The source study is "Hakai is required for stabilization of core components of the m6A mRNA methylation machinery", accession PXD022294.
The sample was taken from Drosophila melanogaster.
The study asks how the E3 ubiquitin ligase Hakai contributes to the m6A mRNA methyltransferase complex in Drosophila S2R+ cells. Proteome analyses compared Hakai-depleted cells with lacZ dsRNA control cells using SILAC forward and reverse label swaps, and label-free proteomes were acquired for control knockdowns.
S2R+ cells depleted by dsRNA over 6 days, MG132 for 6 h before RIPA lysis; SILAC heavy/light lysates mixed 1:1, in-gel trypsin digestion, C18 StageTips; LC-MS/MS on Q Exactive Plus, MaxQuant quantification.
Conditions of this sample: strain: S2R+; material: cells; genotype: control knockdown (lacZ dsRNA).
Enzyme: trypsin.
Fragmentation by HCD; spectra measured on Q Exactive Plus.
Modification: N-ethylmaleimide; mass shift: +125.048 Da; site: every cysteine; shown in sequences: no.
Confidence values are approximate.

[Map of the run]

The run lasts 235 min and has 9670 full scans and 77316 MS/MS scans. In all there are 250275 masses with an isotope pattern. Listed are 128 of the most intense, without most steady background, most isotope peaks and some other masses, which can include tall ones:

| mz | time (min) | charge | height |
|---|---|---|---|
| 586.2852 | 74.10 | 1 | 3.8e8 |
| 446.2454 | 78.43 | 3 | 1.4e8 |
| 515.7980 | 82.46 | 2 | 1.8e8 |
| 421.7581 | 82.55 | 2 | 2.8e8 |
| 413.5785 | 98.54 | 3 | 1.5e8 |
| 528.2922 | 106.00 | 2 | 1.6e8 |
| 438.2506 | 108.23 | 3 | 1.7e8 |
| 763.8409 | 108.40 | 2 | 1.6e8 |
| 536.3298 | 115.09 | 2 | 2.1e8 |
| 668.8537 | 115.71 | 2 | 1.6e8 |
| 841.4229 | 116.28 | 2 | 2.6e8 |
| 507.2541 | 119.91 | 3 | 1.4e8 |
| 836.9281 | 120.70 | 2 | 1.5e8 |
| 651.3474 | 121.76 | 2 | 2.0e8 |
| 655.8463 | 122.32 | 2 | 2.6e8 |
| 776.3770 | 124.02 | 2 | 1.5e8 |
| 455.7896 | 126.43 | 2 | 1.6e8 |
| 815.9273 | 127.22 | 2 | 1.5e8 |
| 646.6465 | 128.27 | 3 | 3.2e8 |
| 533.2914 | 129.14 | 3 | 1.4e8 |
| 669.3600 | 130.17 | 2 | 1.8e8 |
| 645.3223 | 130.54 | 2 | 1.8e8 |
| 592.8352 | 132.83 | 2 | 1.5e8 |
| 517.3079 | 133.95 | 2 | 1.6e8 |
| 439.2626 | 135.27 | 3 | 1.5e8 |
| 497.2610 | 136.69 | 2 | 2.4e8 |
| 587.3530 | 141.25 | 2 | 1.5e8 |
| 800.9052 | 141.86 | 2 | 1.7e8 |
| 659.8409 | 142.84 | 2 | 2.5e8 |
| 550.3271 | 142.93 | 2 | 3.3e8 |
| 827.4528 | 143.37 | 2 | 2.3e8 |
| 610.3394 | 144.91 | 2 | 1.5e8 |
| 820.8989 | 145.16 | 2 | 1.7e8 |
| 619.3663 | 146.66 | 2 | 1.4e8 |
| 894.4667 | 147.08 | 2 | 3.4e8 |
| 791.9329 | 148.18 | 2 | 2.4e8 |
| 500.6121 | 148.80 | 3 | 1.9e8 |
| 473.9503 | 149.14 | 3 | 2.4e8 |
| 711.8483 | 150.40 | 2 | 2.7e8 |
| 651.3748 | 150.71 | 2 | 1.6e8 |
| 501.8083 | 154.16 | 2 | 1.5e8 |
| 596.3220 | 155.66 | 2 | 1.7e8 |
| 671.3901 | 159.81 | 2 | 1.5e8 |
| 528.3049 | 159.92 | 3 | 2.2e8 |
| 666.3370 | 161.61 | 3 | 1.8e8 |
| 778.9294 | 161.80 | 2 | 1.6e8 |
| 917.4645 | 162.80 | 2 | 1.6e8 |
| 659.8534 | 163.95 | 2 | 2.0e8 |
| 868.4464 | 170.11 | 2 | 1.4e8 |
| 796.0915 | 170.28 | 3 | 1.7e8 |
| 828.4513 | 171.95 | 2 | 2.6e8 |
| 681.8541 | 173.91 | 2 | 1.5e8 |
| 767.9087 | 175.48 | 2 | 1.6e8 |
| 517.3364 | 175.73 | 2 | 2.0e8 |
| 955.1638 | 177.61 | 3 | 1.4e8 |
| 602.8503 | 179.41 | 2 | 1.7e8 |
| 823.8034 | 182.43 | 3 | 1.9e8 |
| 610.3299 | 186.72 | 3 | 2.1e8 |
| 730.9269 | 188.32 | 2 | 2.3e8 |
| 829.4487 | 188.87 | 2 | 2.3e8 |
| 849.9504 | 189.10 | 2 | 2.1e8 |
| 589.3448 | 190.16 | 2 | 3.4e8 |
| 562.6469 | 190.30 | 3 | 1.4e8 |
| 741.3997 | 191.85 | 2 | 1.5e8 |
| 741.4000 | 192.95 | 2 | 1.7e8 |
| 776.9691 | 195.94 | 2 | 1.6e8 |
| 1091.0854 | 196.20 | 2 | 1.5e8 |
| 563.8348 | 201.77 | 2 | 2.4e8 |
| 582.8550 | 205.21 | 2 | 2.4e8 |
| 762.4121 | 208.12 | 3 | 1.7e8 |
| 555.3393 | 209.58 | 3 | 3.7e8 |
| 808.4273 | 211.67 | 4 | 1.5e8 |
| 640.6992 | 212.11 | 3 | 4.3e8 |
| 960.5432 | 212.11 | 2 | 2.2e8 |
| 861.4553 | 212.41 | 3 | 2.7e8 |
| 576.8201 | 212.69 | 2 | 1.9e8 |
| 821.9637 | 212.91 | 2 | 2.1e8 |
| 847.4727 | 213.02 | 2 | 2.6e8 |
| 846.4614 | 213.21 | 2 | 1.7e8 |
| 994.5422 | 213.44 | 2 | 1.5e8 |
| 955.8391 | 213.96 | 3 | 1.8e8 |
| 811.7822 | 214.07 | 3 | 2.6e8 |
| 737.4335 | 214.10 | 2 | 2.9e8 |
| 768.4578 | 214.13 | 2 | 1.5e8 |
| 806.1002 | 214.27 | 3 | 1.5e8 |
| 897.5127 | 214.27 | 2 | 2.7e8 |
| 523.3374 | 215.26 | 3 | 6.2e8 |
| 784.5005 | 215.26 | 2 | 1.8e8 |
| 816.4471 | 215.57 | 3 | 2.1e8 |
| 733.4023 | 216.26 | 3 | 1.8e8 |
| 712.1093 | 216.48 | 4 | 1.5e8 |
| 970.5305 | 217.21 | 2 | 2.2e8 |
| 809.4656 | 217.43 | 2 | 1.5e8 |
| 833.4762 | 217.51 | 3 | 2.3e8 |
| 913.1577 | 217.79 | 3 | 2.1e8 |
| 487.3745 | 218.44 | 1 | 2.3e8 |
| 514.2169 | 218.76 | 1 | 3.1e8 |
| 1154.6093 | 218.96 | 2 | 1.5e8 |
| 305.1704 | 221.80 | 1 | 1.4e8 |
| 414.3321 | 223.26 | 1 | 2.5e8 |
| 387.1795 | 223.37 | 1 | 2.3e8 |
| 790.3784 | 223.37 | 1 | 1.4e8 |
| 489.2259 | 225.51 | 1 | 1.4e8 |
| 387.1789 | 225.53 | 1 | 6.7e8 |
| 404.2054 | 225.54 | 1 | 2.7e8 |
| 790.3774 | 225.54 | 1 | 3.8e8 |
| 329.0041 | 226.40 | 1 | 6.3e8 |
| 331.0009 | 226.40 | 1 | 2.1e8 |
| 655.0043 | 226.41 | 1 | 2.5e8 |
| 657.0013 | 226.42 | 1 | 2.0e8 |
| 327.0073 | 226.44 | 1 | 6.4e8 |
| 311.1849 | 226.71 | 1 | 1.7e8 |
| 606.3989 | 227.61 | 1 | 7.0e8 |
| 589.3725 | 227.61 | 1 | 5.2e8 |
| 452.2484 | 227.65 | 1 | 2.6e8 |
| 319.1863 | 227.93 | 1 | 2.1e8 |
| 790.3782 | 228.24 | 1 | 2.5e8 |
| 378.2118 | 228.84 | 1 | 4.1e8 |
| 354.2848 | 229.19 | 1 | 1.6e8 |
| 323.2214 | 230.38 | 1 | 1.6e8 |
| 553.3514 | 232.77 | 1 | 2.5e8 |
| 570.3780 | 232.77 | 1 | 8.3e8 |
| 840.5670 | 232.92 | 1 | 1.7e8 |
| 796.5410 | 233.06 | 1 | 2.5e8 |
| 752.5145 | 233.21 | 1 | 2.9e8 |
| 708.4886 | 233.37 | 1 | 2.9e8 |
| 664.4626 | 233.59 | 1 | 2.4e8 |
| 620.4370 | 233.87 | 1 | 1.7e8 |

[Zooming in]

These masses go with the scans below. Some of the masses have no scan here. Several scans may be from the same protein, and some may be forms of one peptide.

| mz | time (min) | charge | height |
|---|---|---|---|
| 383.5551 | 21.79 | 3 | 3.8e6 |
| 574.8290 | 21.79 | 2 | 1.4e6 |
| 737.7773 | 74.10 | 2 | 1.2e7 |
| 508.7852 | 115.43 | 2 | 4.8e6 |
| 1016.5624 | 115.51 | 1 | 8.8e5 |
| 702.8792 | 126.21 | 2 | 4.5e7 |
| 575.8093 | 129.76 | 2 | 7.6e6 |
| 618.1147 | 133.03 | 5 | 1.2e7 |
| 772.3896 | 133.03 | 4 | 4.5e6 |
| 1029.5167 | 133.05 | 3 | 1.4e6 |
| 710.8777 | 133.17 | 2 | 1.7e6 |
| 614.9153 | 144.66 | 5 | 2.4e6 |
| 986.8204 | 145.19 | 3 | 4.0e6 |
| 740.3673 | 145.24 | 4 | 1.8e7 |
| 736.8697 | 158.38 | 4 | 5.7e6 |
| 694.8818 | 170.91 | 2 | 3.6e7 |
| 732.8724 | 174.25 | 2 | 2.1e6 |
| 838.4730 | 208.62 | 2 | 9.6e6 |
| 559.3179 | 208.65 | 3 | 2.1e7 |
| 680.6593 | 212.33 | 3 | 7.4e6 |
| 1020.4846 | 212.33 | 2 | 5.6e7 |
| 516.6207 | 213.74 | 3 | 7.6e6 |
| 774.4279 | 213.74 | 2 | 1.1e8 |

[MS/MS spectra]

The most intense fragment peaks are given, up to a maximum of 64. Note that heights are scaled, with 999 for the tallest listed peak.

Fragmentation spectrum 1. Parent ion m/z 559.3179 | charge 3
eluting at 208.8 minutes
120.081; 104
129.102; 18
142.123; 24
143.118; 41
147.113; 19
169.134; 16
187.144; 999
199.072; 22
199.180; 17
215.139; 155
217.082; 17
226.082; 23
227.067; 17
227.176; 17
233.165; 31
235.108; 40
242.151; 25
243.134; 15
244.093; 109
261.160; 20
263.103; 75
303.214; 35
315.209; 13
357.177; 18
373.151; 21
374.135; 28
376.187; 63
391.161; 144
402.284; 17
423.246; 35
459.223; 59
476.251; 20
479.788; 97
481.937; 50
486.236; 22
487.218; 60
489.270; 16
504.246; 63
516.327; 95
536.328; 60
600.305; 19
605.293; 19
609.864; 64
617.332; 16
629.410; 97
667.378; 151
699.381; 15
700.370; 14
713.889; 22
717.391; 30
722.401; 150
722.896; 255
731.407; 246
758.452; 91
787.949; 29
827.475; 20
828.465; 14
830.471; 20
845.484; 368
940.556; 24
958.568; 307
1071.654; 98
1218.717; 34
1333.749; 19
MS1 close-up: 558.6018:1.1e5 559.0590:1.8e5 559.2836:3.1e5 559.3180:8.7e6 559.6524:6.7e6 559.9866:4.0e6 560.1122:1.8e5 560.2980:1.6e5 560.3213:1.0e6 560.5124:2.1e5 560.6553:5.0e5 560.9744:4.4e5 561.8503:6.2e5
Ion assignments: y1 (147.113), y2 (303.214), y3 (402.284), y4 (516.327), y5 (629.410), y5++ (315.209), y6 (758.452), y7 (845.484), y7++ (423.246), y8 (958.568), y8++ (479.788), y9 (1071.654), y9++ (536.328), y10 (1218.717), y10++ (609.864), y11 (1333.749), y11++ (667.378), y12++ (731.407), y13++ (787.949), b2 (215.139), b5 (605.293), y1-H2O (129.102), y7-H2O (827.475), y7-NH3 (828.465), y8-H2O (940.556), y12-H2O++ (722.401), y12-NH3++ (722.896), b6-H2O (700.370), a2 (187.144), int(SE-H2O) (199.072), int(IL-CO) (199.180), int(SE) (217.082), int(IL) (227.176), int(FI-CO) (233.165), int(DF-CO) (235.108), int(LQ) (242.151), int(EL) (243.134), int(QD) (244.093), int(FI) (261.160), int(DF) (263.103), int(LQD) (357.177), int(DFI) (376.187), int(QDF) (391.161), int(DFIL) (489.270), int(LQDF) (504.246), immonium F (120.081)
Likeliest peptide: TLQDFILSELNVRK [firm]

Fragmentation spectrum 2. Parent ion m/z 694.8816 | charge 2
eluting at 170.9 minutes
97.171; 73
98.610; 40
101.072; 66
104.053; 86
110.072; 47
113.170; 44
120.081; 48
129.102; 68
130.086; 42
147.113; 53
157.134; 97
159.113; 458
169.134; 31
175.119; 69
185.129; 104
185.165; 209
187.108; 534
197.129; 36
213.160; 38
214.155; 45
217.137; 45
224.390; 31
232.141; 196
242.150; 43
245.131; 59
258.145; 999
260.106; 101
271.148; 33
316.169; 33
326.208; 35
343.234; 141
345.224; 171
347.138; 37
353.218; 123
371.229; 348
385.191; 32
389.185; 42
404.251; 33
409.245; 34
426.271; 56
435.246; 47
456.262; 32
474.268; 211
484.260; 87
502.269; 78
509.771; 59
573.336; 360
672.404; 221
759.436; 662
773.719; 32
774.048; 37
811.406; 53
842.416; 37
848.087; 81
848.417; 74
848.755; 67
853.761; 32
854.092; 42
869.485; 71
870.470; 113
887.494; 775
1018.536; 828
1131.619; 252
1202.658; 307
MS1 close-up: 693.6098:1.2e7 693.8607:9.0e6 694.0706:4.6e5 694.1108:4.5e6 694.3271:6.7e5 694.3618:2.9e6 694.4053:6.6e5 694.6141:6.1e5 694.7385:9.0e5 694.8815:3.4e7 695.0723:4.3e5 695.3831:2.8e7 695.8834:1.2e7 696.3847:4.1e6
Ion assignments: y1 (175.119), y2 (232.141), y3 (345.224), y4 (474.268), y5 (573.336), y6 (672.404), y7 (759.436), y8 (887.494), y9 (1018.536), y9++ (509.771), y10 (1131.619), y11 (1202.658), b2 (187.108), b3 (258.145), b4 (371.229), b5 (502.269), y8-H2O (869.485), y8-NH3 (870.470), y8-H2O++ (435.246), b4-H2O (353.218), b5-H2O (484.260), a2 (159.113), a4 (343.234), int(AL-CO) (157.134), int(AL) (185.129), int(LM-CO) (217.137), int(LM) (245.131), int(MQ) (260.106), int(ALM) (316.169), int(MQS) (347.138), immonium Q (101.072), immonium M (104.053)
Likeliest peptide: SVALMQSVVELGR [firm]

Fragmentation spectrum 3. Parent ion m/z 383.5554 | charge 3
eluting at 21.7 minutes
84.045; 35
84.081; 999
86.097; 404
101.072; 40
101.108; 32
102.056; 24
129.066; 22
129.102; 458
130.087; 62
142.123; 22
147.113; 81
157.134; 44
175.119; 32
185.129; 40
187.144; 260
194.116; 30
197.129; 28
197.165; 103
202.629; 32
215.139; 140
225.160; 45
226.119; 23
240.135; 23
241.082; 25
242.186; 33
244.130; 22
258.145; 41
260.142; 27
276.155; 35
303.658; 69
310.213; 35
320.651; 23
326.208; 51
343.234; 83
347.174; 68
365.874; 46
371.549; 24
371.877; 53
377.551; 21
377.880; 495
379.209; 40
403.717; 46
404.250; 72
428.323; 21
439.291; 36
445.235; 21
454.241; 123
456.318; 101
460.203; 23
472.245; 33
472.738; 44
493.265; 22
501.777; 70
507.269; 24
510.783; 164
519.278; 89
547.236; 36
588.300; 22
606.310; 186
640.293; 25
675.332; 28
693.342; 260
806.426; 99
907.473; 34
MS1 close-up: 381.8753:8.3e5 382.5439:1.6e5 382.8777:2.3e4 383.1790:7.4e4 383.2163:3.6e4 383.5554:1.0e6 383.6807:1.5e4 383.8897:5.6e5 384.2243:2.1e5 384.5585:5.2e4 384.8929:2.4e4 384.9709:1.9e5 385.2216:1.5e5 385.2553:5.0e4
Ion assignments: y1 (147.113), y2 (276.155), y3 (404.250), y3++ (202.629), y4 (519.278), y4++ (260.142), y5 (606.310), y5++ (303.658), y6 (693.342), y6++ (347.174), y7 (806.426), y7++ (403.717), y8 (907.473), y8++ (454.241), y9++ (510.783), b2 (242.186), b3 (343.234), b4 (456.318), b9++ (501.777), y1-H2O (129.102), y1-NH3 (130.087), y2-H2O (258.145), y3-NH3++ (194.116), y5-H2O (588.300), y6-H2O (675.332), y8-H2O++ (445.235), b2-NH3 (225.160), b3-NH3 (326.208), b4-NH3 (439.291), b9-NH3++ (493.265), a1 (101.108), a4 (428.323), precursor-H2O+++ (377.551), precursor-NH3+++ (377.880), int(LT-CO) (187.144), int(LT-H2O) (197.129), int(LT) (215.139), int(DK) (244.130), int(SDKE) (460.203), immonium E-H2O (84.045), immonium K-NH3 (84.081), immonium L/I (86.097), immonium E (102.056)
Likeliest peptide: KLTLSSDKEK [firm]

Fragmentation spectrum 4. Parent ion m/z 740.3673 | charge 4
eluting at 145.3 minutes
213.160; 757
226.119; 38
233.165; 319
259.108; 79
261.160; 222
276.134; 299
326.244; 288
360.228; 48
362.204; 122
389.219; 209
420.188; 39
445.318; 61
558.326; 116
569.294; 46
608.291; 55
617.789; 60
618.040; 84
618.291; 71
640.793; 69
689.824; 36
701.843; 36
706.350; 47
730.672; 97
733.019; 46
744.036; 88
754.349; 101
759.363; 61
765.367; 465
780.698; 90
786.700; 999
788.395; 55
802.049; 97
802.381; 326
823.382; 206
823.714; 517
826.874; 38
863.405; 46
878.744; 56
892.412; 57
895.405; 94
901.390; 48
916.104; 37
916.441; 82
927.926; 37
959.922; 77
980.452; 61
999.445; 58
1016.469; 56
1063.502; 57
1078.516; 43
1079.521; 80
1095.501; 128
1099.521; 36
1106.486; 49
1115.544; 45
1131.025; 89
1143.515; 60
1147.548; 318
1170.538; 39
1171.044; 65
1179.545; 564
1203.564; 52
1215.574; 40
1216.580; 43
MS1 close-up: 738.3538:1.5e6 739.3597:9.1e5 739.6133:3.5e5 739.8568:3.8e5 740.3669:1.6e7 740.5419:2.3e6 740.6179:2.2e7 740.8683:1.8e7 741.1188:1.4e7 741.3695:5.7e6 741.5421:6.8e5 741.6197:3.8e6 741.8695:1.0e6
Ion assignments: y3 (362.204), y5 (558.326), y8 (980.452), y9 (1143.515), y10++ (640.793), y14++ (826.874), y15++ (895.405), y16++ (959.922), y17++ (1016.469), y19++ (1095.501), y19+++ (730.672), y20++ (1131.025), y20+++ (754.349), y21++ (1179.545), y21+++ (786.700), y24+++ (916.104), b2 (213.160), b3 (326.244), y7-CH4SO (788.395), y9-CH4SO (1079.521), y10-CH4SO (1216.580), y15-CH4SO++ (863.405), y16-CH4SO++ (927.926), y19-CH4SO++ (1063.502), y21-CH4SO++ (1147.548), y21-H2O++ (1170.538), y21-NH3++ (1171.044), int(QP) (226.119), int(LF-CO) (233.165), int(LF) (261.160), int(FQ) (276.134), int(VLF) (360.228), int(LFQ) (389.219), int(PAGTLE) (569.294), y24+++ isotope (916.441)
Likeliest peptide: LVLFQPAGTLEHADSVHYQM(+15.99)M(+15.99)PVSQK [firm]

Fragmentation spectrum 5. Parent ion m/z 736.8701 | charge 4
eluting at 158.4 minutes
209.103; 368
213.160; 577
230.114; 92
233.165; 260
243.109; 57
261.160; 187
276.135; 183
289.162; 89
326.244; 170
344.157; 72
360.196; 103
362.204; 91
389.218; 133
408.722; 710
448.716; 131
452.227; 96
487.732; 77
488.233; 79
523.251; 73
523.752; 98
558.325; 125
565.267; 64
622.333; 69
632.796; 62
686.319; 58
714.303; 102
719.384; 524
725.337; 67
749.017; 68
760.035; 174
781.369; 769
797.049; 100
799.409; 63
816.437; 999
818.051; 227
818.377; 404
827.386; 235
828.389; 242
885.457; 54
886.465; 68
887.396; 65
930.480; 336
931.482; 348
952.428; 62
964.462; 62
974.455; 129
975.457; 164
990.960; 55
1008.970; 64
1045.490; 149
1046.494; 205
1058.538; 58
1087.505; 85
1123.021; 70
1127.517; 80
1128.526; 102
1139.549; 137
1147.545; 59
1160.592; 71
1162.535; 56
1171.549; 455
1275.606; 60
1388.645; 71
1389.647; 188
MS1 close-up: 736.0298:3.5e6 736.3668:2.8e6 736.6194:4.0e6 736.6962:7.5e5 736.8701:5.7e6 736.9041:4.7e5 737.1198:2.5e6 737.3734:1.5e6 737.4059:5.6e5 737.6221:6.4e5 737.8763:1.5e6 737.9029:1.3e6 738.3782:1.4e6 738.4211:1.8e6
Ion assignments: y3 (362.204), y5 (558.325), y8 (964.462), y9 (1127.517), y10++ (632.796), y19++ (1087.505), y19+++ (725.337), y20++ (1123.021), y20+++ (749.017), y21++ (1171.549), y21+++ (781.369), b2 (213.160), b3 (326.244), y21-CH4SO++ (1139.549), y21-H2O++ (1162.535), int(AGT) (230.114), int(LFQ) (389.218), y9 isotope (1128.526)
Likeliest peptide: LVLFQPAGTLEHADSVHYQM(+15.99)MPVSQK as its M+2 isotope [tentative]; or LVLFQPAGTLEHADSVHYQMM(+15.99)PVSQK as its M+2 isotope [tentative]
Same sequence; the site is what is uncertain.

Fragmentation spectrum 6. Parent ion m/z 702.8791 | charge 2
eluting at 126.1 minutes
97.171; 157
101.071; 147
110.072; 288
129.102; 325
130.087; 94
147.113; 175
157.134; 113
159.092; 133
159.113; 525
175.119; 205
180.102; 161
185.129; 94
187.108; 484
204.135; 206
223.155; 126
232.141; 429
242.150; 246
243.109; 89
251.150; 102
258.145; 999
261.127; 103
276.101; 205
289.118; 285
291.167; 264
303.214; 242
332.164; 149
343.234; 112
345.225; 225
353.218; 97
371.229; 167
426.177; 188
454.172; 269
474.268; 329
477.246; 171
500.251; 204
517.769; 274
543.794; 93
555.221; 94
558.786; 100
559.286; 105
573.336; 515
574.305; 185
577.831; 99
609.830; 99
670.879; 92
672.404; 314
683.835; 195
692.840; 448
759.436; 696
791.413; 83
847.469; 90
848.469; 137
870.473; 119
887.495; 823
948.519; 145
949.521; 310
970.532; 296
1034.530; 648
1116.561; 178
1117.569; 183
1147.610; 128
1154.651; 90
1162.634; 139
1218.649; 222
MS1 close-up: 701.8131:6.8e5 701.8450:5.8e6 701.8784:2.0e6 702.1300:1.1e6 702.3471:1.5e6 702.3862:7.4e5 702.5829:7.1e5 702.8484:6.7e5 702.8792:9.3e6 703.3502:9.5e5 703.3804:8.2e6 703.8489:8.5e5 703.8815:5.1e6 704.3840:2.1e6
Compared with scan 2, the neutral mass is about 15.99 Da heavier. Recurring here: scan 2's y1, y2, y3, y4, y5, y6, y7 and y8. Shifted by that mass, divided by the ion's charge: scan 2's y9 to 1034.530, y9++ to 517.769, y10 to 1147.610, y11 to 1218.649.
Ion assignments: y1 (175.119), y2 (232.141), y3 (345.225), y4 (474.268), y5 (573.336), y6 (672.404), y7 (759.436), y8 (887.495), y9 (1034.530), y9++ (517.769), y10 (1147.610), y10++ (574.305), y11 (1218.649), y11++ (609.830), b2 (187.108), b3 (258.145), b4 (371.229), y8-NH3 (870.473), y9-CH4SO (970.532), y11-CH4SO (1154.651), y11-CH4SO++ (577.831), b4-H2O (353.218), b5-H2O (500.251), a2 (159.113), a4 (343.234), precursor-CH4SO++ (670.879), int(AL-CO) (157.134), int(AL) (185.129), int(LM(+15.99)) (261.127), int(M(+15.99)Q) (276.101), int(ALM(+15.99)) (332.164), immonium Q (101.071)
Likeliest peptide: SVALM(+15.99)QSVVELGR [firm]

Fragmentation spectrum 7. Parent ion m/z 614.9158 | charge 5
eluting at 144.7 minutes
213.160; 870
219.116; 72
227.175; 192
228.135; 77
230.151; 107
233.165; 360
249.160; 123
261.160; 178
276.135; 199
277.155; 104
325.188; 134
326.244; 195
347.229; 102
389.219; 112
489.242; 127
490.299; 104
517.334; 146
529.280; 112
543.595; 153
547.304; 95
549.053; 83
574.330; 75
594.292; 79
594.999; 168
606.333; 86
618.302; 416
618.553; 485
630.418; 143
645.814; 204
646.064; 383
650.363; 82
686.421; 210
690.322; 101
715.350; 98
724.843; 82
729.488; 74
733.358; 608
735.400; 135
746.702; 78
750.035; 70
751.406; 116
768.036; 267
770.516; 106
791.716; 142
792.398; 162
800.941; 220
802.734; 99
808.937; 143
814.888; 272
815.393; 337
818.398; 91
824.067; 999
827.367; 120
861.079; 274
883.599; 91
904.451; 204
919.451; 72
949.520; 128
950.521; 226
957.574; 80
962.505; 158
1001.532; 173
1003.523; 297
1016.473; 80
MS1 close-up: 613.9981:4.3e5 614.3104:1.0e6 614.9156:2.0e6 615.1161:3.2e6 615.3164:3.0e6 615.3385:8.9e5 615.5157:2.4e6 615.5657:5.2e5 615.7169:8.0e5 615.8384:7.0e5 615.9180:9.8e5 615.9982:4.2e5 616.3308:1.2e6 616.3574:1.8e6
Ion assignments: y4 (490.299), y6 (686.421), y18+++ (715.350), y20+++ (768.036), y21+++ (791.716), y22+++ (824.067), b2 (213.160), b3 (326.244), int(LFQ) (389.219)
Likeliest peptide: LVLFQPAGTLEHADSVHYQM(+15.99)MPVSQKK [tentative]; or LVLFQPAGTLEHADSVHYQMM(+15.99)PVSQKK [tentative]
Same sequence; the site is what is uncertain.

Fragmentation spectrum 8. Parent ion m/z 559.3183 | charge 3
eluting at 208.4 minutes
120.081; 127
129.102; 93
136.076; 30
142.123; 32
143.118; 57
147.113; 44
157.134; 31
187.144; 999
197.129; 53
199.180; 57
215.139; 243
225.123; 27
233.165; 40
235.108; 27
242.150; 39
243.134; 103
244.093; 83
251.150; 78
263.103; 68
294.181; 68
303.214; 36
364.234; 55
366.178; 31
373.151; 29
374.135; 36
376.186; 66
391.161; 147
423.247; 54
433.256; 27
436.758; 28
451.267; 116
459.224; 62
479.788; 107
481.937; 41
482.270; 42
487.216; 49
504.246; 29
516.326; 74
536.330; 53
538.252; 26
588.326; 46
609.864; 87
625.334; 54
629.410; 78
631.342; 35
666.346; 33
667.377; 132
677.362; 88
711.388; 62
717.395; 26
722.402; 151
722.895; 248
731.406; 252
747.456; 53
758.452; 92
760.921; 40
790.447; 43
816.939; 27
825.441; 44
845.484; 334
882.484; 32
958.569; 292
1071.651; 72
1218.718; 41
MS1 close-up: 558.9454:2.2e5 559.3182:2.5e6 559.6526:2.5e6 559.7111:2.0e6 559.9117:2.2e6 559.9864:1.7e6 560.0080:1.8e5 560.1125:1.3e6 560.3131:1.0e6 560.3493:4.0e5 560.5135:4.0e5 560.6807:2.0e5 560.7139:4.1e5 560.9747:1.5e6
The same precursor as scan 1 and at about the same time. Recurring here: that scan's y8, y8++, y9, y9++, y10, y10++, y11++ and y12++.
Ion assignments: y1 (147.113), y2 (303.214), y4 (516.326), y5 (629.410), y6 (758.452), y7 (845.484), y7++ (423.247), y8 (958.569), y8++ (479.788), y9 (1071.651), y9++ (536.330), y10 (1218.718), y10++ (609.864), y11++ (667.377), y12++ (731.406), b2 (215.139), y1-H2O (129.102), y12-H2O++ (722.402), y12-NH3++ (722.895), b2-H2O (197.129), a2 (187.144), int(EL-H2O) (225.123), int(DF-CO) (235.108), int(LQ) (242.150), int(EL) (243.134), int(QD) (244.093), int(DF) (263.103), int(DFI) (376.186), int(QDF) (391.161), int(LQDF) (504.246), immonium F (120.081)
Likeliest peptide: TLQDFILSELNVRK [firm]
Probable second peptide in the scan: LHLSPELLELEVGKDTLQIKDEFK/5 at m/z 559.71, with b2 (251.150), y2 (294.181), b3 (364.234), b4 (451.267), y4 (538.252), y5 (666.346), b6 (677.362), b7 (790.447)

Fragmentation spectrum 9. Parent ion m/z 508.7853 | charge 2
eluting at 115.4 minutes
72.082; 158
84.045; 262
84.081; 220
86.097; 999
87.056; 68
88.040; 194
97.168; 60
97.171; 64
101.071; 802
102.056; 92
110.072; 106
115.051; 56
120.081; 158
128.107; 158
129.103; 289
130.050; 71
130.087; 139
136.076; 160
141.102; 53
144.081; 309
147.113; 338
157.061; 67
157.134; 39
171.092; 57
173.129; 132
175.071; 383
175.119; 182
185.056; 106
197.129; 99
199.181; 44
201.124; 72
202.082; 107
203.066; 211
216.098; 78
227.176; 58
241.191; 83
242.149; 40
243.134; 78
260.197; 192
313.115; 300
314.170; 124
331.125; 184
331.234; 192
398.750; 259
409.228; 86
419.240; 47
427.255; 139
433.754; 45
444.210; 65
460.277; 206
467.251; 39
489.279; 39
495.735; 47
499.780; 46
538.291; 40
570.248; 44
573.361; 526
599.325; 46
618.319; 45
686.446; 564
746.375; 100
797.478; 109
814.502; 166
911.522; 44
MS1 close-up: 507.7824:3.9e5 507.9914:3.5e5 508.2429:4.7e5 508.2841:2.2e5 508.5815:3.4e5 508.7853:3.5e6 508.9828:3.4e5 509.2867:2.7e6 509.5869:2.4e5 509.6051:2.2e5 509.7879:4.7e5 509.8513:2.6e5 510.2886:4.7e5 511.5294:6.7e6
Ion assignments: y1 (147.113), y2 (260.197), y3 (331.234), y4 (460.277), y5 (573.361), y6 (686.446), y7 (814.502), b2 (203.066), b3 (331.125), b4 (444.210), y1-H2O (129.103), y1-NH3 (130.087), y7-NH3 (797.478), y7-H2O++ (398.750), b2-H2O (185.056), b3-H2O (313.115), a1 (88.040), a2 (175.071), precursor-H2O++ (499.780), int(IL-CO) (199.181), int(SQ) (216.098), int(IL) (227.176), int(QI) (242.149), int(LE) (243.134), int(LEA) (314.170), int(ILEA) (427.255), immonium E-H2O (84.045), immonium K-NH3 (84.081), immonium L/I (86.097), immonium Q (101.071), immonium E (102.056)
Likeliest peptide: DSQILEAIK [firm]

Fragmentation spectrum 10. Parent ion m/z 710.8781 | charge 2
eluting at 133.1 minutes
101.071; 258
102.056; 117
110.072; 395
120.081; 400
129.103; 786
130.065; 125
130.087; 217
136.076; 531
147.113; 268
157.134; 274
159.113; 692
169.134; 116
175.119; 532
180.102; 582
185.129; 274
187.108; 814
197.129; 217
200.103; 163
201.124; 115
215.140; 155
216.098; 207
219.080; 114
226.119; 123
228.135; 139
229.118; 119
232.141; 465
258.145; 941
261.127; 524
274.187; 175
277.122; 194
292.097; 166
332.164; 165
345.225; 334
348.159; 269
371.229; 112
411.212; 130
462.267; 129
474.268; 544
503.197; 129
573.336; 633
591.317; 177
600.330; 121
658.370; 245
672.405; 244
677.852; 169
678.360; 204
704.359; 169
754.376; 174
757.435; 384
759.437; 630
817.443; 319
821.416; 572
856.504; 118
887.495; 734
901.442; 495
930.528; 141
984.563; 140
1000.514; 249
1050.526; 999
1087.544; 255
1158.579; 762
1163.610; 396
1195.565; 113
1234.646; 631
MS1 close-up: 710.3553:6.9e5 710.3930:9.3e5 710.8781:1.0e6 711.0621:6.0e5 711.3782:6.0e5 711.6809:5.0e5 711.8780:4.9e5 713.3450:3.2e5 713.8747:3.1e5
Compared with scan 2, this peptide measures about 31.99 Da heavier. The peaks in common include that scan's y1, y2, y3, y4, y5, y6, y7 and y8. Shifted by that mass: scan 2's y9 to 1050.526, y10 to 1163.610, y11 to 1234.646.
Ion assignments: y1 (175.119), y2 (232.141), y3 (345.225), y4 (474.268), y5 (573.336), y6 (672.405), y7 (759.437), y8 (887.495), y9 (1050.526), y10 (1163.610), y11 (1234.646), b2 (187.108), b3 (258.145), b4 (371.229), a2 (159.113), int(AL-CO) (157.134), int(AL) (185.129), int(VE-CO) (201.124), int(QS) (216.098), int(VE) (229.118), int(LM(+31.99)) (277.122), int(M(+31.99)Q) (292.097), int(ALM(+31.99)) (348.159), immonium Q (101.071), immonium E (102.056)
Likeliest peptide: SVALM(+31.99)QSVVELGR [good]

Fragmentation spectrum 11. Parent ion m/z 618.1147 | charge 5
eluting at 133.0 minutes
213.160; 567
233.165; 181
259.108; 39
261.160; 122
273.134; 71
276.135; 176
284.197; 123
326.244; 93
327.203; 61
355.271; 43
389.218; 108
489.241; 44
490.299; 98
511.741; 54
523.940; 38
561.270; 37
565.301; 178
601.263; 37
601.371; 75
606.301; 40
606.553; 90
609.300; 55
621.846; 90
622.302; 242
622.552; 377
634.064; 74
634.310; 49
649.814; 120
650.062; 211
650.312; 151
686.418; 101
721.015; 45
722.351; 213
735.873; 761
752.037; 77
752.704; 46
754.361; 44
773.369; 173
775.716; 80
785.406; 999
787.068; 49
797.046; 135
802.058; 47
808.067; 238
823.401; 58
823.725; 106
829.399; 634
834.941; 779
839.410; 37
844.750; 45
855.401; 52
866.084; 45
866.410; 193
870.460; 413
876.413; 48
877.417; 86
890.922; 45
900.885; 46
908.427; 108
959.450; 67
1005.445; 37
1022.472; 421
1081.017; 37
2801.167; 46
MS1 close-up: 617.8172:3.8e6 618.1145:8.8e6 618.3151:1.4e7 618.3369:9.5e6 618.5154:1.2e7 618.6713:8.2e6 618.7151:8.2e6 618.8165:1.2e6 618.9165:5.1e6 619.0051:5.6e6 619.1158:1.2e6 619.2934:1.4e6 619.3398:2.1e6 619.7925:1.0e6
Relative to scan 4, the neutral mass is about 128.10 Da heavier. The peaks in common include scan 4's b2 and b3. Moved by the same mass, divided by the ion's charge: scan 4's y3 to 490.299 (y4 here), y5 to 686.418 (y6 here), y14++ to 890.922 (y15++ here), y15++ to 959.450 (y16++ here), y19+++ to 773.369 (y20+++ here).
Ion assignments: y4 (490.299), y6 (686.418), y14++ (855.401), y15++ (890.922), y16++ (959.450), y20+++ (773.369), y21+++ (797.046), y22+++ (829.399), b2 (213.160), b3 (326.244), b5 (601.371), b20+++ (752.037), y14-CH4SO++ (823.401), int(LFQ) (389.218)
Likeliest peptide: LVLFQPAGTLEHADSVHYQM(+15.99)M(+15.99)PVSQKK [good]

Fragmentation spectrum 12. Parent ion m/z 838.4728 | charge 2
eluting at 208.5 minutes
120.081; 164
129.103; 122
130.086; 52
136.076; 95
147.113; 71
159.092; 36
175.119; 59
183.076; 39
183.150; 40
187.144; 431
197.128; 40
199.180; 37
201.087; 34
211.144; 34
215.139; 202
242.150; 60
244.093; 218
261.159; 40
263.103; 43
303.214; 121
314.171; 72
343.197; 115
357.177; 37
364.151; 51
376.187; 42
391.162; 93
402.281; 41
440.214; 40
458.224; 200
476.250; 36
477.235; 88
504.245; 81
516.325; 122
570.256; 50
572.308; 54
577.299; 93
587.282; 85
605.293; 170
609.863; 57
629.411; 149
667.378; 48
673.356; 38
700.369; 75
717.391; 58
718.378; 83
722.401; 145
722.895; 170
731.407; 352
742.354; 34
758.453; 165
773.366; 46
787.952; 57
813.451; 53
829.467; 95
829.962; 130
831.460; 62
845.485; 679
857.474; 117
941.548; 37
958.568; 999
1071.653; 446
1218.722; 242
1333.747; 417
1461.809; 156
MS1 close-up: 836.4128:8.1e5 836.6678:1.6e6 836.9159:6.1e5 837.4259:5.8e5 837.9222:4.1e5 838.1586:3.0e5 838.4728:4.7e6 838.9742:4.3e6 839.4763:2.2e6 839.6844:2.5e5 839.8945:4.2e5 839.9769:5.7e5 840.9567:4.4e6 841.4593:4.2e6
The same neutral mass as scan 1, in a different charge state and at about the same time. The peaks in common include scan 1's y8, y9, y10, y10++, y11, y11++, y12++ and y13++.
Ion assignments: y1 (147.113), y2 (303.214), y3 (402.281), y4 (516.325), y5 (629.411), y6 (758.453), y7 (845.485), y8 (958.568), y9 (1071.653), y10 (1218.722), y10++ (609.863), y11 (1333.747), y11++ (667.378), y12 (1461.809), y12++ (731.407), y13++ (787.952), b2 (215.139), b3 (343.197), b4 (458.224), b5 (605.293), b6 (718.378), b7 (831.460), y1-H2O (129.103), y1-NH3 (130.086), y8-NH3 (941.548), y12-H2O++ (722.401), y12-NH3++ (722.895), b2-H2O (197.128), b4-H2O (440.214), b5-H2O (587.282), b6-H2O (700.369), b7-H2O (813.451), a2 (187.144), a5 (577.299), precursor-H2O++ (829.467), precursor-NH3++ (829.962), int(LQ) (242.150), int(QD) (244.093), int(FI) (261.159), int(DF) (263.103), int(LQD) (357.177), int(DFI) (376.187), int(QDF) (391.162), int(LQDF) (504.245), immonium F (120.081)
Likeliest peptide: TLQDFILSELNVRK [firm]

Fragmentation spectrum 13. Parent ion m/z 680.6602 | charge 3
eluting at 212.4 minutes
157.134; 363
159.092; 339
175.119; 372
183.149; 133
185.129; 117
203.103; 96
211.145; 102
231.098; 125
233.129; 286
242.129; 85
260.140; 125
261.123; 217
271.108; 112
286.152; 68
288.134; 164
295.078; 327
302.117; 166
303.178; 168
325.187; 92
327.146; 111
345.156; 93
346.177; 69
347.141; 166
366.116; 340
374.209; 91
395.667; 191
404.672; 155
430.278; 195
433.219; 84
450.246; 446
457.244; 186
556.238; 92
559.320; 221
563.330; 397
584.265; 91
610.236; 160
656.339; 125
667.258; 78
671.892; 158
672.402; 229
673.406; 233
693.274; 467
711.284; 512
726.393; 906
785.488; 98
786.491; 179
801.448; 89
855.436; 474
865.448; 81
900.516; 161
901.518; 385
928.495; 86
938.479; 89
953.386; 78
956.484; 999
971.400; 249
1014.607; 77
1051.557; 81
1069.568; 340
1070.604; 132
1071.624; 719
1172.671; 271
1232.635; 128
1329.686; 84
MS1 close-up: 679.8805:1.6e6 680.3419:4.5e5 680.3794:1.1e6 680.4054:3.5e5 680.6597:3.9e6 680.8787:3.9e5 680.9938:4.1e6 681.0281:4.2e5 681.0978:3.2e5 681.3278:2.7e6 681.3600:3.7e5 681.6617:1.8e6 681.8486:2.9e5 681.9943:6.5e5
Ion assignments: y1 (175.119), y2 (303.178), y3 (450.246), y4 (563.330), y5 (726.393), y6 (855.436), y7 (956.484), y8 (1069.568), y9 (1232.635), y10 (1329.686), b2 (295.078), b3 (366.116), b5 (610.236), b6 (711.284), b8 (971.400), y2-NH3 (286.152), y3-NH3 (433.219), y7-H2O (938.479), y8-H2O (1051.557), y10-H2O++ (656.339), b3-CH4SO (302.117), b6-H2O (693.274), b8-H2O (953.386), int(TE-CO) (203.103), int(TE) (231.098), int(PY-CO) (233.129), int(PY) (261.123), int(PFT) (346.177), int(PYL) (374.209)
Likeliest peptide: M(+15.99)M(+15.99)APFTPYLTEYIFQR [firm]

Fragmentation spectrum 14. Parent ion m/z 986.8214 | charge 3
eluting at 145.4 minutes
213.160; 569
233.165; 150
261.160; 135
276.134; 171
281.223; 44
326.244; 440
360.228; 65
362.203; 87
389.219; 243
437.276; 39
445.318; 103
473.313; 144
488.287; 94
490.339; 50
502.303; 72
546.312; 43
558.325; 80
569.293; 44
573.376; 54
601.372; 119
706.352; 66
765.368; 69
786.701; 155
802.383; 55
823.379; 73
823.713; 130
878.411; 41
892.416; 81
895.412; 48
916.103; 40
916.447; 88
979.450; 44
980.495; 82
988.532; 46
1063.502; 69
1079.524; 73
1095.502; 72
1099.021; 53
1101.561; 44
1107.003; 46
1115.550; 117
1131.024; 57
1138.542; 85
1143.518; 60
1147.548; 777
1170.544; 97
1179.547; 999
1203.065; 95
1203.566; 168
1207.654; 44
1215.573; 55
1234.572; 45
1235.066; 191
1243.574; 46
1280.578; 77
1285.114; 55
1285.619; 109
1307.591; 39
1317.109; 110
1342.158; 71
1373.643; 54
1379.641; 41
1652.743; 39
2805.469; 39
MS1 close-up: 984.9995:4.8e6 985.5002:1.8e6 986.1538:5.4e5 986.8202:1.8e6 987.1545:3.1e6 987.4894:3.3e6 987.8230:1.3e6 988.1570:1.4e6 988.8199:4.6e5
The same neutral mass as scan 4, at another charge and at about the same time. The peaks in common include that scan's y3, y5, y9, y15++, y19++, y20++, y21++ and y24+++.
Ion assignments: y3 (362.203), y5 (558.325), y9 (1143.518), y10 (1280.578), y11 (1379.641), y14 (1652.743), y15++ (895.412), y19++ (1095.502), y20++ (1131.024), y21++ (1179.547), y22++ (1243.574), y23++ (1317.109), y23+++ (878.411), y24++ (1373.643), y24+++ (916.103), b2 (213.160), b3 (326.244), b4 (473.313), b5 (601.372), y9-CH4SO (1079.524), y19-CH4SO++ (1063.502), y20-CH4SO++ (1099.021), y21-CH4SO++ (1147.548), y21-H2O++ (1170.544), y22-H2O++ (1234.572), y22-NH3++ (1235.066), y23-CH4SO++ (1285.114), a4 (445.318), a5 (573.376), int(LF-CO) (233.165), int(LF) (261.160), int(FQ) (276.134), int(VLF) (360.228), int(LFQ) (389.219), int(VLFQ) (488.287), int(PAGTLE) (569.293), y23-CH4SO++ isotope (1285.619)
Likeliest peptide: LVLFQPAGTLEHADSVHYQM(+15.99)M(+15.99)PVSQK [firm]

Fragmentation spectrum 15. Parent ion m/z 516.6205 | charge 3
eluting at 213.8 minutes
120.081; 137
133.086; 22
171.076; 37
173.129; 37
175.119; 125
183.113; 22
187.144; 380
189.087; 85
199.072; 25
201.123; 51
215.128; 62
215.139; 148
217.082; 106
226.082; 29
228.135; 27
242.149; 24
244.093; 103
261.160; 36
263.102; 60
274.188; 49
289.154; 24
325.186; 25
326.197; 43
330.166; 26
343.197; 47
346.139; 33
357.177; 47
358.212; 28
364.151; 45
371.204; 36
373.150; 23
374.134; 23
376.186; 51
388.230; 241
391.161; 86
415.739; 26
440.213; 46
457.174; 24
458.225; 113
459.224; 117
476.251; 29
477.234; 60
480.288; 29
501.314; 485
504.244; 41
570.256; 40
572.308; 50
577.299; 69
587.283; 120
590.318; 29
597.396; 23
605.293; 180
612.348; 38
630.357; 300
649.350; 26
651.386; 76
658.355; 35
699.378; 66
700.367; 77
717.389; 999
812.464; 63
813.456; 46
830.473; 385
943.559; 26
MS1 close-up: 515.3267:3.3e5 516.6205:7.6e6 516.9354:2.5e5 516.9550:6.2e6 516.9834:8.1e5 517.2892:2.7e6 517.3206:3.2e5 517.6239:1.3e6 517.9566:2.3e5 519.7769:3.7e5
Relative to scan 12, the neutral mass is about 128.09 Da lighter. The peaks in common include scan 12's b2, b3, b4 and b5. Moved by the same mass: scan 12's y2 to 175.119 (y1 here), y3 to 274.188 (y2 here), y4 to 388.230 (y3 here), y5 to 501.314 (y4 here), y6 to 630.357 (y5 here).
Ion assignments: y1 (175.119), y2 (274.188), y3 (388.230), y4 (501.314), y5 (630.357), y6 (717.389), y7 (830.473), y7++ (415.739), y8 (943.559), b2 (215.139), b3 (343.197), b4 (458.225), b5 (605.293), y3-NH3 (371.204), y5-H2O (612.348), y6-H2O (699.378), y7-H2O (812.464), y11-H2O++ (658.355), b3-H2O (325.186), b4-H2O (440.213), b5-H2O (587.283), b6-H2O (700.367), b7-H2O (813.456), a2 (187.144), a5 (577.299), int(LS-CO) (173.129), int(LS-H2O) (183.113), int(SE-CO) (189.087), int(SE-H2O) (199.072), int(LS) (201.123), int(SE) (217.082), int(LN) (228.135), int(LQ) (242.149), int(QD) (244.093), int(FI) (261.160), int(DF) (263.102), int(LSE) (330.166), int(LQD) (357.177), int(DFI) (376.186), int(QDF) (391.161), int(LQDF) (504.244), immonium F (120.081)
Likeliest peptide: TLQDFILSELNVR [firm]

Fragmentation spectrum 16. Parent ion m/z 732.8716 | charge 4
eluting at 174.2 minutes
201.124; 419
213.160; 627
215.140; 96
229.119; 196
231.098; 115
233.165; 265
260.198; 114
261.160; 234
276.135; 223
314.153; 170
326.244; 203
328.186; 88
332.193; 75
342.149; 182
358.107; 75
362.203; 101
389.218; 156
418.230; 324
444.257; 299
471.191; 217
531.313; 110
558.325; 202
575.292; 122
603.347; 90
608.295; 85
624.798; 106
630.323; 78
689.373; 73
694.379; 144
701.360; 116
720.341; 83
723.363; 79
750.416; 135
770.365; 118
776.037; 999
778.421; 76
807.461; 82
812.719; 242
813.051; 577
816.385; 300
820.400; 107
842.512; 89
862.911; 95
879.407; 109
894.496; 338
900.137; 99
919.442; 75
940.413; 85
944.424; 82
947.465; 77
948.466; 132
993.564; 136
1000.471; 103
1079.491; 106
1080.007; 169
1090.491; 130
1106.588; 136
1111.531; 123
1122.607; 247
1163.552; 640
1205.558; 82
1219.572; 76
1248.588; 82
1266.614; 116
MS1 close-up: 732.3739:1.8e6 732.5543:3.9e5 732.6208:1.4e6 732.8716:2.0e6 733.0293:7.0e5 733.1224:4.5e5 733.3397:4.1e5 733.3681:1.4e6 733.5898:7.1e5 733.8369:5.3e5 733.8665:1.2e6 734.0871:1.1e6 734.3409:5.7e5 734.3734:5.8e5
Ion assignments: y3 (362.203), y5 (558.325), y7 (820.400), y8 (948.466), y9 (1111.531), y10 (1248.588), y10++ (624.798), y15++ (879.407), y17++ (1000.471), y21++ (1163.552), y21+++ (776.037), b2 (213.160), b3 (326.244), int(LFQ) (389.218)
Likeliest peptide: LVLFQPAGTLEHADSVHYQMMPVSQK as its M+2 isotope [firm]

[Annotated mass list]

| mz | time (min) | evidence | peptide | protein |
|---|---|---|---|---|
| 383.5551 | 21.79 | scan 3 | KLTLSSDKEK | IleRS |
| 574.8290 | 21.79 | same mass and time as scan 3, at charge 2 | KLTLSSDKEK | IleRS |
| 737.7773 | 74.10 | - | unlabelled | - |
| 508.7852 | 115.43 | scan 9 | DSQILEAIK | IleRS |
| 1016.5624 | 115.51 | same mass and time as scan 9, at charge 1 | DSQILEAIK | IleRS |
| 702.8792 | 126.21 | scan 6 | SVALM(+15.99)QSVVELGR | IleRS |
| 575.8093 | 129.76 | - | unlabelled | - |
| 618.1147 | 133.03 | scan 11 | LVLFQPAGTLEHADSVHYQM(+15.99)M(+15.99)PVSQKK | IleRS |
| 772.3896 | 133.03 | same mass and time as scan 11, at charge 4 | LVLFQPAGTLEHADSVHYQM(+15.99)M(+15.99)PVSQKK | IleRS |
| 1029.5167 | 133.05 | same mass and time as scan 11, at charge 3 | LVLFQPAGTLEHADSVHYQM(+15.99)M(+15.99)PVSQKK | IleRS |
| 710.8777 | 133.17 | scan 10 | SVALM(+31.99)QSVVELGR | IleRS |
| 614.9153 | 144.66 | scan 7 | LVLFQPAGTLEHADSVHYQM(+15.99)MPVSQKK (site uncertain) | IleRS |
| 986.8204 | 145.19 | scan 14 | LVLFQPAGTLEHADSVHYQM(+15.99)M(+15.99)PVSQK | IleRS |
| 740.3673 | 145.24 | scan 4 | LVLFQPAGTLEHADSVHYQM(+15.99)M(+15.99)PVSQK | IleRS |
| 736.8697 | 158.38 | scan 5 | LVLFQPAGTLEHADSVHYQM(+15.99)MPVSQK as its M+2 isotope (site uncertain) | IleRS |
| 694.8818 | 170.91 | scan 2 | SVALMQSVVELGR | IleRS |
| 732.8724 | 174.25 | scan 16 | LVLFQPAGTLEHADSVHYQMMPVSQK as its M+2 isotope | IleRS |
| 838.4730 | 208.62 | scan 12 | TLQDFILSELNVRK | IleRS |
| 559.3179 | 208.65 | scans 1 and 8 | TLQDFILSELNVRK | IleRS |
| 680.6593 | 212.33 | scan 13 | M(+15.99)M(+15.99)APFTPYLTEYIFQR | IleRS |
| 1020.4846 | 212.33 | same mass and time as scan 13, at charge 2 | M(+15.99)M(+15.99)APFTPYLTEYIFQR | IleRS |
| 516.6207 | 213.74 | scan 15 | TLQDFILSELNVR | IleRS |
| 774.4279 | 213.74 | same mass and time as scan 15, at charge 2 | TLQDFILSELNVR | IleRS |

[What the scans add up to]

- Scans 1, 2, 3, 4, 5, 6, 7, 8, 9, 10, 11, 12, 13, 14, 15 and 16: 8 peptides of Isoleucine--tRNA ligase, cytoplasmic (IleRS, Q8MSW0). These scans cover residues 784-826, 835-847 and 870-901 of its 1229 residues.